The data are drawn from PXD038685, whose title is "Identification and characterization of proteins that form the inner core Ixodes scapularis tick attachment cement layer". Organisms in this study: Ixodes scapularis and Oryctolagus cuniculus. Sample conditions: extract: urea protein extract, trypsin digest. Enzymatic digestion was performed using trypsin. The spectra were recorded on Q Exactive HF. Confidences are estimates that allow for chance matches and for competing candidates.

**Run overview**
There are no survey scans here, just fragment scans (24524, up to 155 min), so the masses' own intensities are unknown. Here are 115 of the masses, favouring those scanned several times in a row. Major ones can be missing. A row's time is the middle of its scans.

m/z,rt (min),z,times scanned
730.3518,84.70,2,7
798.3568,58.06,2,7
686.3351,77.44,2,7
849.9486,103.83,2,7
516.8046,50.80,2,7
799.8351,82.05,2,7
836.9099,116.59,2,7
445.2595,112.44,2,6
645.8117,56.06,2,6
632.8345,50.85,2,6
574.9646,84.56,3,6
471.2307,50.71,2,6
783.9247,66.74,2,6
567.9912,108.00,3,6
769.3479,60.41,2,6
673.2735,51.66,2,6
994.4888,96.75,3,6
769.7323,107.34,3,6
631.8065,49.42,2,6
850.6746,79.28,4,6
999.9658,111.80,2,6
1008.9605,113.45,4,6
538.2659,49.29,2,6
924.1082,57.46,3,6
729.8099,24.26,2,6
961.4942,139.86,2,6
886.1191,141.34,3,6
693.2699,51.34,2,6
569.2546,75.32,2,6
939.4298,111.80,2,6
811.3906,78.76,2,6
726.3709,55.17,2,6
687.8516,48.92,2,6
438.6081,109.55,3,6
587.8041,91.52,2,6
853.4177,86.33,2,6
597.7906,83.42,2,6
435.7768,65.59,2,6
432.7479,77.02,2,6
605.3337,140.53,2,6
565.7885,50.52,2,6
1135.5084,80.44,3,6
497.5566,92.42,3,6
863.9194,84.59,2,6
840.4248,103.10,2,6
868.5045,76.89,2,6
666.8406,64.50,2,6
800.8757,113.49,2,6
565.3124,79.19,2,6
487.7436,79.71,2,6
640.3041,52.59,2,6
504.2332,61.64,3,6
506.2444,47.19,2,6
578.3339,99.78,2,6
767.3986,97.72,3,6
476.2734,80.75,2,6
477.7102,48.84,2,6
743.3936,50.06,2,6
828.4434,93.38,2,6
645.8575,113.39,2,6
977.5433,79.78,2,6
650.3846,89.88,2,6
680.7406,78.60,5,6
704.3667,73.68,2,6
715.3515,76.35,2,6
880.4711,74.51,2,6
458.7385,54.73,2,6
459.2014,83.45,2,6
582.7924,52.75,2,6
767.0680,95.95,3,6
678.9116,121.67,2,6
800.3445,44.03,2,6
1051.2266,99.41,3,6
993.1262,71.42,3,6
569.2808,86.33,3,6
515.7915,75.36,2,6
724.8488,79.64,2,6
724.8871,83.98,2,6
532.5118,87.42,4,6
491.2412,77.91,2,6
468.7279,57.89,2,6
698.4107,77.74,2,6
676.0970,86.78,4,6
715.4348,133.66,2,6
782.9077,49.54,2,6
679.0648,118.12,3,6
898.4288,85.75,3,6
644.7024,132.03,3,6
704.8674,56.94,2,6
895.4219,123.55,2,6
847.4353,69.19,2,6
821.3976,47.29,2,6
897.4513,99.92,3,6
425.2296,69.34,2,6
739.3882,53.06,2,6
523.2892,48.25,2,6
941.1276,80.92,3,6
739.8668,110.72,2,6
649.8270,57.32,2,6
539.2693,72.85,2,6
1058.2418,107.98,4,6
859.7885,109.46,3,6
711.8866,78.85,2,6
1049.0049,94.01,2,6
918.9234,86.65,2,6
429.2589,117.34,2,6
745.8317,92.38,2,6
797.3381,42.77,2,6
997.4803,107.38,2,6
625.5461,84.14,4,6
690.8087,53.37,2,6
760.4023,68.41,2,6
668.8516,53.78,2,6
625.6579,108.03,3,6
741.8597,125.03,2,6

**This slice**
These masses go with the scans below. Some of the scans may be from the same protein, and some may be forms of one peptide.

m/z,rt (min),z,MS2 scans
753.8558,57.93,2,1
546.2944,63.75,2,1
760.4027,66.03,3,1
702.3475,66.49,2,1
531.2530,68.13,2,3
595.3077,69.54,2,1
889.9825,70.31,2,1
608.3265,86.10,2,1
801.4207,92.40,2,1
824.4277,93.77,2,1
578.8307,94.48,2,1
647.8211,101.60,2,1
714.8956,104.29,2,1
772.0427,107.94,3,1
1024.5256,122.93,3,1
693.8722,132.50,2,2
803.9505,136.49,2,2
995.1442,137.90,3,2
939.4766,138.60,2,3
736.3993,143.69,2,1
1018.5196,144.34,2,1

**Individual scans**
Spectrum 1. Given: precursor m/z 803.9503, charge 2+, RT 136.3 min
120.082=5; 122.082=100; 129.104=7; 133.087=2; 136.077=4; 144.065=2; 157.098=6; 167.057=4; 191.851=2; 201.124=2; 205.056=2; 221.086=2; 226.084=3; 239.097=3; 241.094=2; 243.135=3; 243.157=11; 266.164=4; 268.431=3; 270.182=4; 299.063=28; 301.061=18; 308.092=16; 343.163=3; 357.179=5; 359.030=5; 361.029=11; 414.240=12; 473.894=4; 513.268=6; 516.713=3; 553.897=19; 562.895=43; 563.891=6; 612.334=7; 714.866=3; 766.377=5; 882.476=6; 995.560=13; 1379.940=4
Candidates, best first:
* [+43.0058]-ILENVLVQIEEHK - 40%
Peak identities: y7 = 882.476, y8 = 995.560, b1 = 157.098, b2 = 270.182, b4 = 513.268, b5 = 612.334, y2-H2O = 266.164, y6-NH3 = 766.377, a1 = 129.104

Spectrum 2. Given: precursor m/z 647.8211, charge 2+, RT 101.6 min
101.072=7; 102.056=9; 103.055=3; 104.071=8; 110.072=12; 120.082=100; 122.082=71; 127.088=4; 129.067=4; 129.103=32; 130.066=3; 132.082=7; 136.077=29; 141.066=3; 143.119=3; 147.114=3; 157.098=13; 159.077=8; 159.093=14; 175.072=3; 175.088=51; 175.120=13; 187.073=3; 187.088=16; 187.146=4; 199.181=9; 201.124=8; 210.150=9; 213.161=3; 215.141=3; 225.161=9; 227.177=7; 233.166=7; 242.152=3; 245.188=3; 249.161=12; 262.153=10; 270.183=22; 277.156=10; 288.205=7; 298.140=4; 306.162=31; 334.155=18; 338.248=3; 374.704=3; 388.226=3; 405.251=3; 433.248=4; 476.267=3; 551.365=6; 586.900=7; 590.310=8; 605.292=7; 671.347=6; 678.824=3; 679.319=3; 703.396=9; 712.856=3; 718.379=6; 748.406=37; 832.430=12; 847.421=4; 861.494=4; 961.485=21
Candidates, best first:
* FWEELNAVMR - 99%
Peak identities: y1 = 175.120, y2 = 306.162, y4 = 476.267, y5 = 590.310, y6 = 703.396, y7 = 832.430, y8 = 961.485, b2 = 334.155, immonium E = 102.056, immonium F = 120.082, immonium W = 159.093

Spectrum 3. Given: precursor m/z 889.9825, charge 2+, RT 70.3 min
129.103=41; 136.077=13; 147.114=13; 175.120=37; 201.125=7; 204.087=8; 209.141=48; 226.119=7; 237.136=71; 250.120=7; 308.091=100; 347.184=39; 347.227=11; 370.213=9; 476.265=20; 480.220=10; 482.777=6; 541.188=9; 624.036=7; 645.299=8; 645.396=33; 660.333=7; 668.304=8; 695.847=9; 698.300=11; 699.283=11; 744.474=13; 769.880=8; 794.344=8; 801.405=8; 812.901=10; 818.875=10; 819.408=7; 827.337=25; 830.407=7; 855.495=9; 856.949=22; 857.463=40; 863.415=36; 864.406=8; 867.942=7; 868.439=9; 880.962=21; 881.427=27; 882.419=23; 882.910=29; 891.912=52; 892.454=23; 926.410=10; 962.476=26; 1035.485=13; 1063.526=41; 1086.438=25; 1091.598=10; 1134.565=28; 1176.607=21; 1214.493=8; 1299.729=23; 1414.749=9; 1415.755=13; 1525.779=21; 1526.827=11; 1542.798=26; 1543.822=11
Candidates, best first:
* HVQDGEQLQVGQLTVK - 99%
Peak identities: y1 = 147.114, y3 = 347.227, y6 = 645.396, y7 = 744.474, y12 = 1299.729, y13 = 1414.749, y14 = 1542.798, b2 = 237.136, b4 = 480.220, b7 = 794.344, b9 = 1035.485, b10 = 1134.565, b12++ = 660.333, y1-H2O = 129.103, y8-NH3 = 855.495, y14-NH3 = 1525.779, b3-H2O = 347.184, a2 = 209.141, parent-H2O++ = 880.962, y13 13C = 1415.755

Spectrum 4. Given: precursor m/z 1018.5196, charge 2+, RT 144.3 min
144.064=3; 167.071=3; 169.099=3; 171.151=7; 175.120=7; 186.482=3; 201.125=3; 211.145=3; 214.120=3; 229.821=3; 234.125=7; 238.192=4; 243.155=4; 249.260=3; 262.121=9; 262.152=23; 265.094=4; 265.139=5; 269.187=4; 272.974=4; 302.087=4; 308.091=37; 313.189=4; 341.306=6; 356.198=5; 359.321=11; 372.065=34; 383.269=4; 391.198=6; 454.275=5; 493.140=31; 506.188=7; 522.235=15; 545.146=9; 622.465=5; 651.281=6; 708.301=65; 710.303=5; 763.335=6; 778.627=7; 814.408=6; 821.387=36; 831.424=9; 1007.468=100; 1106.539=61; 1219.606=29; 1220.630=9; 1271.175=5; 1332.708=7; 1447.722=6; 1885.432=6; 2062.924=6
Candidates, best first:
* VVNFEDLLVWIGEMESR - 99%
Peak identities: y1 = 175.120, y2 = 262.152, y3 = 391.198, y4 = 522.235, y5 = 651.281, y6 = 708.301, y7 = 821.387, y8 = 1007.468, y9 = 1106.539, y10 = 1219.606, y11 = 1332.708, y12 = 1447.722, b3 = 313.189, a2 = 171.151, int VN = 214.120, int NF-CO = 234.125, int NF = 262.121, int NFED = 506.188

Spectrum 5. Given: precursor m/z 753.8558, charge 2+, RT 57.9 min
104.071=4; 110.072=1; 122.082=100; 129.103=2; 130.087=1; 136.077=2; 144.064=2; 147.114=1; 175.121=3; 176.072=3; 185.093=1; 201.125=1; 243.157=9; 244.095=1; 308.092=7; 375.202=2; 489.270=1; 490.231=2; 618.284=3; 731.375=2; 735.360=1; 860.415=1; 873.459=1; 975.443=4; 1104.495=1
Candidates, best first:
* LSTTEDEIQDAER - 90%
Peak identities: y1 = 175.121, y3 = 375.202, y4 = 490.231, y5 = 618.284, y6 = 731.375, y7 = 860.415, y8 = 975.443, y9 = 1104.495, b2 = 201.125

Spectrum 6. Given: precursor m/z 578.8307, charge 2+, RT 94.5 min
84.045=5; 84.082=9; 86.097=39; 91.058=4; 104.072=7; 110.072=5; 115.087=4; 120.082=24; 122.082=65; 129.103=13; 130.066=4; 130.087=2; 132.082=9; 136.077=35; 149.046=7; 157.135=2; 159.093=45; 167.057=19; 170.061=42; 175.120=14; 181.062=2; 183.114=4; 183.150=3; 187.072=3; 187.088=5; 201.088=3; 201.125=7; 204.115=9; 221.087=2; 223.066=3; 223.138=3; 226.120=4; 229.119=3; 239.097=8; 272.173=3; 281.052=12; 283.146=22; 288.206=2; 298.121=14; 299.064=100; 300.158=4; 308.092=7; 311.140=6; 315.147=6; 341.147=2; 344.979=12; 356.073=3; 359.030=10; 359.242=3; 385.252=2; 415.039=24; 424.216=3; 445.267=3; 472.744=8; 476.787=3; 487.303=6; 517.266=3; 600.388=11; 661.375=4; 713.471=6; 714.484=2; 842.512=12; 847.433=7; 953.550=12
Candidates, best first:
* WQELLQAIR - 99%
Peak identities: y1 = 175.120, y2 = 288.206, y3 = 359.242, y4 = 487.303, y5 = 600.388, y6 = 713.471, y7 = 842.512, b2 = 315.147, y8-NH3 = 953.550, y8-H2O++ = 476.787, b2-NH3 = 298.121, immonium E-H2O = 84.045, immonium L/I = 86.097, immonium W = 159.093

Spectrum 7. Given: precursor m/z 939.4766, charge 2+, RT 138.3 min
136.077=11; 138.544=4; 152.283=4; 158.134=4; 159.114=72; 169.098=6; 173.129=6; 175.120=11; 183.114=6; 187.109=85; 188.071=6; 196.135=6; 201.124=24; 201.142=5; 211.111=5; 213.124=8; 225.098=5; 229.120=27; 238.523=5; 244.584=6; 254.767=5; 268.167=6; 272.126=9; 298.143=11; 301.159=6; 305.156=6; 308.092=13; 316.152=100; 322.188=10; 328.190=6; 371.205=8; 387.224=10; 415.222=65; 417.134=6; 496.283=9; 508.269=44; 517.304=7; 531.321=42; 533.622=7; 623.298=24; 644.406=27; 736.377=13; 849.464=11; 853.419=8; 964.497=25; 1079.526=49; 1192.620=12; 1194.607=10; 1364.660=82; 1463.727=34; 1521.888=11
Candidates, best first:
* SVEVVGDIDDLLDWFR - 99%
Peak identities: y1 = 175.120, y2 = 322.188, y3 = 508.269, y4 = 623.298, y5 = 736.377, y6 = 849.464, y7 = 964.497, y8 = 1079.526, y9 = 1192.620, y11 = 1364.660, y12 = 1463.727, b2 = 187.109, b3 = 316.152, b4 = 415.222, b2-H2O = 169.098, b3-H2O = 298.143, b5-H2O = 496.283, a2 = 159.114, a4 = 387.224, int VE-CO = 201.124, int VE-H2O = 211.111, int VE = 229.120, int VGD = 272.126, int VEV = 328.190

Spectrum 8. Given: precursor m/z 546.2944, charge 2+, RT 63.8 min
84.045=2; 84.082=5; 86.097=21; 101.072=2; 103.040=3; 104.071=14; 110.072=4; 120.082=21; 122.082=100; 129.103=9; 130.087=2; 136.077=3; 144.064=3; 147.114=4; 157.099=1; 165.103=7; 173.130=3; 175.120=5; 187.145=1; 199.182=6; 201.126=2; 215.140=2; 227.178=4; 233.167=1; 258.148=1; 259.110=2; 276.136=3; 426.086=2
Candidates, best first:
* FQEALAGVEK - 25%
Peak identities: y1 = 147.114, b2 = 276.136, y1-H2O = 129.103, y1-NH3 = 130.087, y2-H2O = 258.148, b2-NH3 = 259.110, immonium E-H2O = 84.045, immonium K-NH3 = 84.082, immonium L/I = 86.097, immonium Q = 101.072, immonium F = 120.082

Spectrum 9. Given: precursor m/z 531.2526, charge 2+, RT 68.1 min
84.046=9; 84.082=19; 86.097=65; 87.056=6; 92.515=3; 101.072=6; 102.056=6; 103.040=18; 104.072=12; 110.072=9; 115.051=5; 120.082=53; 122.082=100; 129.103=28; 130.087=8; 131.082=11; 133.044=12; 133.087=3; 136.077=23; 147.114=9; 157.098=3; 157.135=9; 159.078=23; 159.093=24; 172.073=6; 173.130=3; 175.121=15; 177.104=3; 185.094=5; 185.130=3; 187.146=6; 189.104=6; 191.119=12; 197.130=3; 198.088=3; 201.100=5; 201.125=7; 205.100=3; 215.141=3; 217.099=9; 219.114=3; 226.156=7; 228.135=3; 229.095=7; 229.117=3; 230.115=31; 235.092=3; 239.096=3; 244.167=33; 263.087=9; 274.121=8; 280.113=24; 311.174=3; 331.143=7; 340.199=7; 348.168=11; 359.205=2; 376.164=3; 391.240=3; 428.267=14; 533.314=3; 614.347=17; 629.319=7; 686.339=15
Candidates, best first: no peptide assigned

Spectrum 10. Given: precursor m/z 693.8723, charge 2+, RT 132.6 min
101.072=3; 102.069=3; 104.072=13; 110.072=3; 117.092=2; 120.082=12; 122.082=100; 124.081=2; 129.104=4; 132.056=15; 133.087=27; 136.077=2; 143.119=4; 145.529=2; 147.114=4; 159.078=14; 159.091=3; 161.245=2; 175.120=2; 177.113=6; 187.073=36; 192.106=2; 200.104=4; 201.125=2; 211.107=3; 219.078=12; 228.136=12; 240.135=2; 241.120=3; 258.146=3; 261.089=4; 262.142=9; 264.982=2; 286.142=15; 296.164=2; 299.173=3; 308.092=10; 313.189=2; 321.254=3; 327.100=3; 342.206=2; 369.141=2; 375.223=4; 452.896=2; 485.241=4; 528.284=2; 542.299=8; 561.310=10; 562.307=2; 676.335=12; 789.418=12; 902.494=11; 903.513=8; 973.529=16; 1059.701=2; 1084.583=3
Candidates, best first:
* DAVQALIDWLDK - 99%
Peak identities: y1 = 147.114, y2 = 262.142, y3 = 375.223, y4 = 561.310, y5 = 676.335, y6 = 789.418, y7 = 902.494, y8 = 973.529, b2 = 187.073, b3 = 286.142, b5 = 485.241, y1-H2O = 129.104, y9-NH3 = 1084.583, y9-H2O++ = 542.299, a2 = 159.078, a3 = 258.146, int AVQ = 299.173, int QAL = 313.189, int LID = 342.206, int LIDW = 528.284, immonium Q = 101.072, immonium W = 159.091

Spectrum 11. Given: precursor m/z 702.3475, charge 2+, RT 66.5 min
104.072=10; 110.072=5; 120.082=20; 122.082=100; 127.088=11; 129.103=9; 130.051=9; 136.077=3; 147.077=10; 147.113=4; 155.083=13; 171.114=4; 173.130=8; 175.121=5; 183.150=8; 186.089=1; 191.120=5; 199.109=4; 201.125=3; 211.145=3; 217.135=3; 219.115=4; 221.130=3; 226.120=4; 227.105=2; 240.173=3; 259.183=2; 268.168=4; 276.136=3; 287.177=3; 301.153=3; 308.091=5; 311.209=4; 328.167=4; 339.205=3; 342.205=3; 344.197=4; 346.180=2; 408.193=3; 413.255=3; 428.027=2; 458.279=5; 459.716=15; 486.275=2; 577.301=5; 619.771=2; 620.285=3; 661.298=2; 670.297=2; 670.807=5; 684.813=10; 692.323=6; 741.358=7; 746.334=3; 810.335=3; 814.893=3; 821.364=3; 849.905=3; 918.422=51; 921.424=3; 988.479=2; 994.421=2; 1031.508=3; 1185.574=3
Candidates, best first:
* FAGPLPEDEATTR - 99%
Peak identities: y1 = 175.121, y5 = 577.301, y6 = 692.323, y7 = 821.364, y8 = 918.422, y8++ = 459.716, y9 = 1031.508, y11 = 1185.574, b2 = 219.115, b3 = 276.136, b5 = 486.275, a2 = 191.120, a5 = 458.279, int AGP = 226.120, int GPL = 268.168, int AGPL = 339.205, immonium F = 120.082

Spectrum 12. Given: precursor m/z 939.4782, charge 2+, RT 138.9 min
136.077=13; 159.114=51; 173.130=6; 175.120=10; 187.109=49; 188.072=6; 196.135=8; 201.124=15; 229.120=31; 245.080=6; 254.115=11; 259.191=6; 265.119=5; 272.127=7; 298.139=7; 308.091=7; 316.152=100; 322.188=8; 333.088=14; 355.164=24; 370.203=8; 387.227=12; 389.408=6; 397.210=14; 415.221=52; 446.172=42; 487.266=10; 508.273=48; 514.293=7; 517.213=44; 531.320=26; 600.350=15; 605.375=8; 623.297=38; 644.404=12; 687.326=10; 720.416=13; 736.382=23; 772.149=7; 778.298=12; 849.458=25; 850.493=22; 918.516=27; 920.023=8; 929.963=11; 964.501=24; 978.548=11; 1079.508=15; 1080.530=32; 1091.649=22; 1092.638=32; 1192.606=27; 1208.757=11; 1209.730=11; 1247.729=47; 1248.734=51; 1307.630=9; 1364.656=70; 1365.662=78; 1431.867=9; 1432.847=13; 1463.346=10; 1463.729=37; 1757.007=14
The same precursor as scan 7. The peaks in common include that scan's y3, y4, y5, y6, y7, y9, y11 and y12.
Candidates, best first:
* SVEVVGDIDDLLDWFR - 99%
Peak identities: y1 = 175.120, y2 = 322.188, y3 = 508.273, y4 = 623.297, y5 = 736.382, y6 = 849.458, y7 = 964.501, y9 = 1192.606, y10 = 1307.630, y11 = 1364.656, y12 = 1463.729, b2 = 187.109, b3 = 316.152, b4 = 415.221, b5 = 514.293, b3-H2O = 298.139, b4-H2O = 397.210, a2 = 159.114, a4 = 387.227, int VE-CO = 201.124, int VE = 229.120, int VGD = 272.127, y11 13C = 1365.662

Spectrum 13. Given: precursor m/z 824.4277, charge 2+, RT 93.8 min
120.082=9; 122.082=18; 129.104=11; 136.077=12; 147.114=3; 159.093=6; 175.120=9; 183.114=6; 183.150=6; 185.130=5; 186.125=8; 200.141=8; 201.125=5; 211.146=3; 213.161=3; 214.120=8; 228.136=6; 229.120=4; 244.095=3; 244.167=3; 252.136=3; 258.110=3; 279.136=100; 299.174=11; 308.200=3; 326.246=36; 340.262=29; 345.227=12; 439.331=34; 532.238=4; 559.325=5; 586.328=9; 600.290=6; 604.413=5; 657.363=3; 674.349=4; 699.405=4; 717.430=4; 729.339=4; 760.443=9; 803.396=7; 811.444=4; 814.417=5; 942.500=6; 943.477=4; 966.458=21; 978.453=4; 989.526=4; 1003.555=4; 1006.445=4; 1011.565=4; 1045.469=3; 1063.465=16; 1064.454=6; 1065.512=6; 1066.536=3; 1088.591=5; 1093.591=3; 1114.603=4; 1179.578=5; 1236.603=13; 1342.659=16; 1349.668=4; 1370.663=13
Candidates, best first:
* LANLGNVYEDVDGLR - 99%
Peak identities: y1 = 175.120, y3 = 345.227, y5 = 559.325, y6 = 674.349, y7 = 803.396, y8 = 966.458, y10 = 1179.578, y11 = 1236.603, y12 = 1349.668, b2 = 185.130, b3 = 299.174, immonium Y = 136.077

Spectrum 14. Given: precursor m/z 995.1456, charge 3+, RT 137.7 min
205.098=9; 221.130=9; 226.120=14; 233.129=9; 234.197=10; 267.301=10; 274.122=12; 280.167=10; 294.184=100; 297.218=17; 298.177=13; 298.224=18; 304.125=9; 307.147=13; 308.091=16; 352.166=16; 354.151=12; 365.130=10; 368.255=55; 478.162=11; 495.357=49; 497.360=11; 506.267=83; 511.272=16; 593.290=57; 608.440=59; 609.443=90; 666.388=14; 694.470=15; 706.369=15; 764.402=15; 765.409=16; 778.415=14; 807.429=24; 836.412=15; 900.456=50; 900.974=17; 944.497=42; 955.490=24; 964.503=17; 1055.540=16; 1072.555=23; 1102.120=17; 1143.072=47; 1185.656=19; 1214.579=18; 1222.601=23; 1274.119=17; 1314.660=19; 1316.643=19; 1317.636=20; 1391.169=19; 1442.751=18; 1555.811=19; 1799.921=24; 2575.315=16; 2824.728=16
Candidates, best first:
* GFFSTC[+57.0215]EDIQGWLQEIQHTLSPDFK - 99%
Peak identities: y2 = 294.184, y4 = 506.267, y5 = 593.290, y6 = 706.369, y7 = 807.429, y8 = 944.497, y9 = 1072.555, y10 = 1185.656, y11 = 1314.660, y12 = 1442.751, y13 = 1555.811, y13++ = 778.415, y20++ = 1222.601, y22++ = 1316.643, b2 = 205.098, b3 = 352.166, y9-NH3 = 1055.540, y16-NH3++ = 955.490, int LSP-H2O = 280.167, int LSP = 298.177, int STC[+57.0215]E = 478.162

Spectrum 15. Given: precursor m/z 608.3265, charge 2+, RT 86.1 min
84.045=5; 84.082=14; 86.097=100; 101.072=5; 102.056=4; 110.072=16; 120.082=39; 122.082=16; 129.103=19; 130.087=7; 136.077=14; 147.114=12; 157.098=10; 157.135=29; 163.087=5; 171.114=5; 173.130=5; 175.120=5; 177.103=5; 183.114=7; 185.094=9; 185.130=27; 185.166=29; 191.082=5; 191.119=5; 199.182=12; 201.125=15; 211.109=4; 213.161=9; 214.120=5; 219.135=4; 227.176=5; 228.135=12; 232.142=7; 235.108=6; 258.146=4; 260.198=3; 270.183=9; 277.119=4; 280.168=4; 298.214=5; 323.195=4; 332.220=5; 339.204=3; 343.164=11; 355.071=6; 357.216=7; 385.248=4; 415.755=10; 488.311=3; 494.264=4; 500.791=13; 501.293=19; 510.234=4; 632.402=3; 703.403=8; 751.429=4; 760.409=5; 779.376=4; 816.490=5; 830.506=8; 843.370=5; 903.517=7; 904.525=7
Candidates, best first:
* LNDLWEGIQK - 90%
Peak identities: y1 = 147.114, y6 = 760.409, b2 = 228.135, b3 = 343.164, y1-H2O = 129.103, y1-NH3 = 130.087, y2-NH3 = 258.146, b2-NH3 = 211.109, immonium E-H2O = 84.045, immonium K-NH3 = 84.082, immonium L/I = 86.097, immonium Q = 101.072, immonium E = 102.056

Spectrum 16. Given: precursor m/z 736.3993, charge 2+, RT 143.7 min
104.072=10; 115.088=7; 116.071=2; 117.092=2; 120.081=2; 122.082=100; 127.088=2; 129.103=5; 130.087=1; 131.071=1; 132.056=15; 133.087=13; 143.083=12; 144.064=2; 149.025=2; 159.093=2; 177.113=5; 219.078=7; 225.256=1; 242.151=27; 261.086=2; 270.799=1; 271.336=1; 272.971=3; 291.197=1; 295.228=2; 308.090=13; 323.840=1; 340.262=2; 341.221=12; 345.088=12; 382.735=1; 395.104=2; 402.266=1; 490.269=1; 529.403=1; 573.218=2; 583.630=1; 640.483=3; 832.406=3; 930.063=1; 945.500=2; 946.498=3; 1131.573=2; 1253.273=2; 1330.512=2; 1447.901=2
Candidates, best first:
* [+43.0058]-VVVWIDDAEAALK - 90%
Peak identities: y8 = 832.406, y9 = 945.500, y10 = 1131.573, b1 = 143.083, b2 = 242.151, b3 = 341.221, y1-H2O = 129.103, y1-NH3 = 130.087, a1 = 115.088, immonium W = 159.093

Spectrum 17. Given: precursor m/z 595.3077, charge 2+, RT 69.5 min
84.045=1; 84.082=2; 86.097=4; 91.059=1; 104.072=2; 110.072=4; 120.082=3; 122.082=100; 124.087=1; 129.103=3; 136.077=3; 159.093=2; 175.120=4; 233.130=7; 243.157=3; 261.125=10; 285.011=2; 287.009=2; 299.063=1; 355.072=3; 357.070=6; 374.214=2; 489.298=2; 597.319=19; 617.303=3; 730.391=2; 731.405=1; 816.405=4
Candidates, best first:
* ATTWLNEAQR - 80%
Peak identities: y1 = 175.120, y3 = 374.214, y5 = 617.303, y6 = 730.391, b7 = 816.405, immonium E-H2O = 84.045, immonium L/I = 86.097, immonium W = 159.093

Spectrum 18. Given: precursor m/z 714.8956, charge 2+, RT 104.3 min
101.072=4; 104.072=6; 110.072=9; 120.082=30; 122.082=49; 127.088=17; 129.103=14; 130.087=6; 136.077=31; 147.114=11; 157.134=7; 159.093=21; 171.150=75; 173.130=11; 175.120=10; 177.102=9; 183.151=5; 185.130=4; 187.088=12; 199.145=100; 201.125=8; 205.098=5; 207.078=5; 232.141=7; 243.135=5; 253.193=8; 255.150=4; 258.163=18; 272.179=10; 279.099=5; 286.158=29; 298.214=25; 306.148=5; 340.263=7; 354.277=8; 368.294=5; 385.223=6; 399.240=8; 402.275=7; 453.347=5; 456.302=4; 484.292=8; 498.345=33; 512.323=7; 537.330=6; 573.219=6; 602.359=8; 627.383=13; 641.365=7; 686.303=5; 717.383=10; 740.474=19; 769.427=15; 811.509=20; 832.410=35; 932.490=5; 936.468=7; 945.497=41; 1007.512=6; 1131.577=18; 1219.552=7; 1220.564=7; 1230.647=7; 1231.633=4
Against scan 16, this peptide measures about 43.01 Da lighter. The peaks in common include scan 16's y8, y9 and y10. Shifted by that mass: scan 16's b2 to 199.145, b3 to 298.214.
Candidates, best first:
* VVVWIDDAEAALK - 99%
Peak identities: y1 = 147.114, y4 = 402.275, y6 = 602.359, y7 = 717.383, y8 = 832.410, y9 = 945.497, y10 = 1131.577, y11 = 1230.647, b2 = 199.145, b3 = 298.214, b4 = 484.292, y1-H2O = 129.103, y1-NH3 = 130.087, a2 = 171.150, a4 = 456.302, int AL-CO = 157.134, int AL = 185.130, int VW-CO = 258.163, int VW = 286.158, int VVW = 385.223, int VWI = 399.240, immonium W = 159.093

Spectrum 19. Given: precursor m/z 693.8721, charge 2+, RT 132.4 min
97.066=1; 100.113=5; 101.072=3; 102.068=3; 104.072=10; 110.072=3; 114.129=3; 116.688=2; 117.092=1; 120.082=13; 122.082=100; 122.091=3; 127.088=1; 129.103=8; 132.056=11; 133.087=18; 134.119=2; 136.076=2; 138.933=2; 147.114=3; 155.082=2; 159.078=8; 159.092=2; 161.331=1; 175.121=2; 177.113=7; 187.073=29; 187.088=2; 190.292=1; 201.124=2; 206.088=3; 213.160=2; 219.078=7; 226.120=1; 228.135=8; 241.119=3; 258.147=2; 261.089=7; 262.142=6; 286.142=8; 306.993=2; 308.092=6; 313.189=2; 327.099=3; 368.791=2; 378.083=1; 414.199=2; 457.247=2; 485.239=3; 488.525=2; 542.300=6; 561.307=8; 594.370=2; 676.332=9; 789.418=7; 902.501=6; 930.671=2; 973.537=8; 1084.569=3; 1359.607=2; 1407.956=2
Same precursor as scan 10 and at about the same time. Shared peaks include scan 10's b5, y1, y2, y4, y5, y6, y7 and y8.
Candidates, best first:
* DAVQALIDWLDK - 99%
Peak identities: y1 = 147.114, y2 = 262.142, y4 = 561.307, y5 = 676.332, y6 = 789.418, y7 = 902.501, y8 = 973.537, b2 = 187.073, b3 = 286.142, b4 = 414.199, b5 = 485.239, y1-H2O = 129.103, y9-NH3 = 1084.569, y9-H2O++ = 542.300, a2 = 159.078, a3 = 258.147, int QAL = 313.189, immonium Q = 101.072, immonium W = 159.092

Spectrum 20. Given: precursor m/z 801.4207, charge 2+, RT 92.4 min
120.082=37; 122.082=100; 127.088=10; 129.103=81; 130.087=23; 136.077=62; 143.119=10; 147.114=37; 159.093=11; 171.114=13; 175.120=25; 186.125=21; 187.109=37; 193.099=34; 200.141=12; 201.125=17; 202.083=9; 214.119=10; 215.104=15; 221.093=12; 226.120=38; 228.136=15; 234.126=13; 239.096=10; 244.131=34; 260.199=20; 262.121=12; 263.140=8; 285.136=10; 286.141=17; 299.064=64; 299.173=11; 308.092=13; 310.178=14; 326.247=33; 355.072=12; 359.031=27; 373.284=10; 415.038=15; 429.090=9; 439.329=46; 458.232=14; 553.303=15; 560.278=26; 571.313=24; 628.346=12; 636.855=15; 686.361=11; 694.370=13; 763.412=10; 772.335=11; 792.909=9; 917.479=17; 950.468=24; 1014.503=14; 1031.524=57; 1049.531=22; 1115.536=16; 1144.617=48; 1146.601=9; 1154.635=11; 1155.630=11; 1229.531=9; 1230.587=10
Candidates, best first:
* DVDKLNDEWNLLK - 99%
Peak identities: y1 = 147.114, y2 = 260.199, y3 = 373.284, y7 = 917.479, y8 = 1031.524, y9 = 1144.617, y10++ = 636.855, y11++ = 694.370, b2 = 215.104, b4 = 458.232, b5 = 571.313, y1-H2O = 129.103, y1-NH3 = 130.087, y8-NH3 = 1014.503, y10-NH3++ = 628.346, b5-H2O = 553.303, a2 = 187.109, parent-NH3++ = 792.909, immonium W = 159.093

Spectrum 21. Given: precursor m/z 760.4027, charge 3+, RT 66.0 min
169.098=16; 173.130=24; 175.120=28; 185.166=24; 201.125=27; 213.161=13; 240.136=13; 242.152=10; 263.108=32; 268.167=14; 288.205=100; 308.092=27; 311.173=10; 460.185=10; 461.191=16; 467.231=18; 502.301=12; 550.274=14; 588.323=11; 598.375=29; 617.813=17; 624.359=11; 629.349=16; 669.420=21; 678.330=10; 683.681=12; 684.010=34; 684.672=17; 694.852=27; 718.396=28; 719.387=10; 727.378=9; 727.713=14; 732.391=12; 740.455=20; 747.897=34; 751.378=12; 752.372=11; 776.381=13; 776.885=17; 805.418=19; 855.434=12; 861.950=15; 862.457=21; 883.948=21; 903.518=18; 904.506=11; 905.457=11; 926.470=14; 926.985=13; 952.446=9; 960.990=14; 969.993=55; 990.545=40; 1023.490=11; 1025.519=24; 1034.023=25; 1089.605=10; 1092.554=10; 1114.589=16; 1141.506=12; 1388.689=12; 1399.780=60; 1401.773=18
Candidates, best first:
* VLQSEIDSHRPAIDAINSSAR - 90%
Peak identities: y1 = 175.120, y7 = 718.396, y11 = 1114.589, y14++ = 747.897, y15++ = 805.418, y16++ = 861.950, y17++ = 926.470, y18++ = 969.993, y19++ = 1034.023, y20+++ = 727.378, b2 = 213.161, y6-H2O = 629.349, y18-H2O++ = 960.990, y19-NH3++ = 1025.519, a2 = 185.166, y20+++ 13C = 727.713, y16++ 13C = 862.457

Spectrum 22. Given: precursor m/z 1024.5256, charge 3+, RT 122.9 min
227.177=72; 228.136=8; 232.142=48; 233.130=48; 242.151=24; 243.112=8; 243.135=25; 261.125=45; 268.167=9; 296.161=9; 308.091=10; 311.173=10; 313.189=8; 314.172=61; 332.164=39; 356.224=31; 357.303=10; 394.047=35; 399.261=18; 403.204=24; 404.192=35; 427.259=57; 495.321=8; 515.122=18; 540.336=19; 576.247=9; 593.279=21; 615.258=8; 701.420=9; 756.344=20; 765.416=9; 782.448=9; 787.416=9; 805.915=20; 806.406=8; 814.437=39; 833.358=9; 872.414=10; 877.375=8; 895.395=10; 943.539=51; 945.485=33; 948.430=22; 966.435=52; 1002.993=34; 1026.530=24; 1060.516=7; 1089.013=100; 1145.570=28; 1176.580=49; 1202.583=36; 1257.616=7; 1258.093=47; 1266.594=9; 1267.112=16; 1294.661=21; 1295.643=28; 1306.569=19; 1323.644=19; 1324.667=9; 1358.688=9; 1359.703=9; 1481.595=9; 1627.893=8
Candidates, best first:
* LLEALQNIGDDFDQLAEAGDLEEQLRR - 90%
Peak identities: y5 = 701.420, y7 = 943.539, y14++ = 814.437, y16++ = 945.485, y17++ = 1002.993, y18++ = 1060.516, y19++ = 1089.013, y20++ = 1145.570, y21++ = 1202.583, y22++ = 1266.594, y24++ = 1358.688, b2 = 227.177, b3 = 356.224, b4 = 427.259, b5 = 540.336, b7 = 782.448, y14-NH3++ = 805.915, y22-H2O++ = 1257.616, y22-NH3++ = 1258.093, b7-NH3 = 765.416, a4 = 399.261, int NI = 228.136, int LQ = 242.151, int QN = 243.112, int LE = 243.135, int LEA-H2O = 296.161, int ALQ = 313.189, int LEA = 314.172

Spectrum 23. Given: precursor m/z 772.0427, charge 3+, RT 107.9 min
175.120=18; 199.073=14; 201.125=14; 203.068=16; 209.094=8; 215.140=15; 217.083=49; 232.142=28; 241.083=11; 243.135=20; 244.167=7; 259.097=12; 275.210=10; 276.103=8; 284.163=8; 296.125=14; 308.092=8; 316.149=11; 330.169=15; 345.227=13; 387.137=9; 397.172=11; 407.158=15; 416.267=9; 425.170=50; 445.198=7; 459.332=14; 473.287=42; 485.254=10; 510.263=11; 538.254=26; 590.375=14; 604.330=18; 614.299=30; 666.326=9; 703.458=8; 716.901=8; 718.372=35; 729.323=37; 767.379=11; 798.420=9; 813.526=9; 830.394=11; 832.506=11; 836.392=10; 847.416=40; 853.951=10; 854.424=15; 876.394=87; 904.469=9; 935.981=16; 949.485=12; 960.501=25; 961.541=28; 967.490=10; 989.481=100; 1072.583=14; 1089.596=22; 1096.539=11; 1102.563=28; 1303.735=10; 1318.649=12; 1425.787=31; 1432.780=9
Candidates, best first:
* TAHQDLTSLEEELENMGAIGR - 99%
Peak identities: y1 = 175.120, y2 = 232.142, y3 = 345.227, y4 = 416.267, y5 = 473.287, y6 = 604.330, y7 = 718.372, y8 = 847.416, y9 = 960.501, b6 = 666.326, b7 = 767.379, b9 = 967.490, b10 = 1096.539, y8-NH3 = 830.394, b8-H2O = 836.392, b9-H2O = 949.485, int DLT = 330.169
Further peaks fit a co-eluting peptide: EPSEILFDEFYR [z=2] - y3 = 485.254, y4 = 614.299, y5 = 729.323, y6 = 876.394, y7 = 989.481, y8 = 1102.563, y10 = 1318.649

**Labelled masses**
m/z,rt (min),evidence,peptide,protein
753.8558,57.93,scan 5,LSTTEDEIQDAER,Putative microtubule-actin cross-linking factor 1-like isoform x6 (A0A4D5RZX0)
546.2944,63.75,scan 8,FQEALAGVEK (only a guess),"Putative microtubule-actin cross-linking factor 1-like isoform x6 (A0A4D5RZX0), if the peptide is right"
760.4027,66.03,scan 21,VLQSEIDSHRPAIDAINSSAR,Putative microtubule-actin cross-linking factor 1-like isoform x6 (A0A4D5RZX0)
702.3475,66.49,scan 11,FAGPLPEDEATTR,Putative microtubule-actin cross-linking factor 1-like isoform x6 (A0A4D5RZX0)
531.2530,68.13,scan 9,unknown,-
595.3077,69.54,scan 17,ATTWLNEAQR (uncertain),"Putative microtubule-actin cross-linking factor 1-like isoform x6 (A0A4D5RZX0), if the peptide is right"
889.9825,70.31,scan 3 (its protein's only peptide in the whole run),HVQDGEQLQVGQLTVK,hydroxyacylglutathione hydrolase (A0A4D5RJ19) (rests on one peptide)
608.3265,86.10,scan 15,LNDLWEGIQK,Putative microtubule-actin cross-linking factor 1-like isoform x6 (A0A4D5RZX0)
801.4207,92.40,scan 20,DVDKLNDEWNLLK,Putative microtubule-actin cross-linking factor 1-like isoform x6 (A0A4D5RZX0)
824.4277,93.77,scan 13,LANLGNVYEDVDGLR,Putative microtubule-actin cross-linking factor 1-like isoform x6 (A0A4D5RZX0)
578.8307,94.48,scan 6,WQELLQAIR,Putative microtubule-actin cross-linking factor 1-like isoform x6 (A0A4D5RZX0)
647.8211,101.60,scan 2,FWEELNAVMR,Putative microtubule-actin cross-linking factor 1-like isoform x6 (A0A4D5RZX0)
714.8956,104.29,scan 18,VVVWIDDAEAALK,Putative microtubule-actin cross-linking factor 1-like isoform x6 (A0A4D5RZX0)
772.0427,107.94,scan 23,TAHQDLTSLEEELENMGAIGR,Putative microtubule-actin cross-linking factor 1-like isoform x6 (A0A4D5RZX0)
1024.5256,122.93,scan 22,LLEALQNIGDDFDQLAEAGDLEEQLRR,Putative microtubule-actin cross-linking factor 1-like isoform x6 (A0A4D5RZX0)
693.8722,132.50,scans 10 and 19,DAVQALIDWLDK,Putative microtubule-actin cross-linking factor 1-like isoform x6 (A0A4D5RZX0)
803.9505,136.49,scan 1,[+43.0058]-ILENVLVQIEEHK (only a guess),"Putative microtubule-actin cross-linking factor 1-like isoform x6 (A0A4D5RZX0), if the peptide is right"
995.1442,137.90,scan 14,GFFSTC[+57.0215]EDIQGWLQEIQHTLSPDFK,Putative microtubule-actin cross-linking factor 1-like isoform x6 (A0A4D5RZX0)
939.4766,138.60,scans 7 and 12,SVEVVGDIDDLLDWFR,Putative microtubule-actin cross-linking factor 1-like isoform x6 (A0A4D5RZX0)
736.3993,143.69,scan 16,[+43.0058]-VVVWIDDAEAALK,Putative microtubule-actin cross-linking factor 1-like isoform x6 (A0A4D5RZX0)
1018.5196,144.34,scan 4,VVNFEDLLVWIGEMESR,Putative microtubule-actin cross-linking factor 1-like isoform x6 (A0A4D5RZX0)

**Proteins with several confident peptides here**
- Scans 2, 4, 5, 6, 7, 10, 11, 12, 13, 14, 15, 16, 18, 19, 20, 21, 22 and 23: 15 peptides of Putative microtubule-actin cross-linking factor 1-like isoform x6 (A0A4D5RZX0). These scans cover residues 2439-2453, 2818-2838, 3282-3290, 3420-3446, 3518-3542, 3852-3872, 3891-3903, 4034-4046, 4285-4301, 4400-4412, 4494-4509, 4799-4808, 4827-4836, 5484-5495 and 5611-5623 of its 6239 residues. Scans 1, 8 and 17 may belong here too.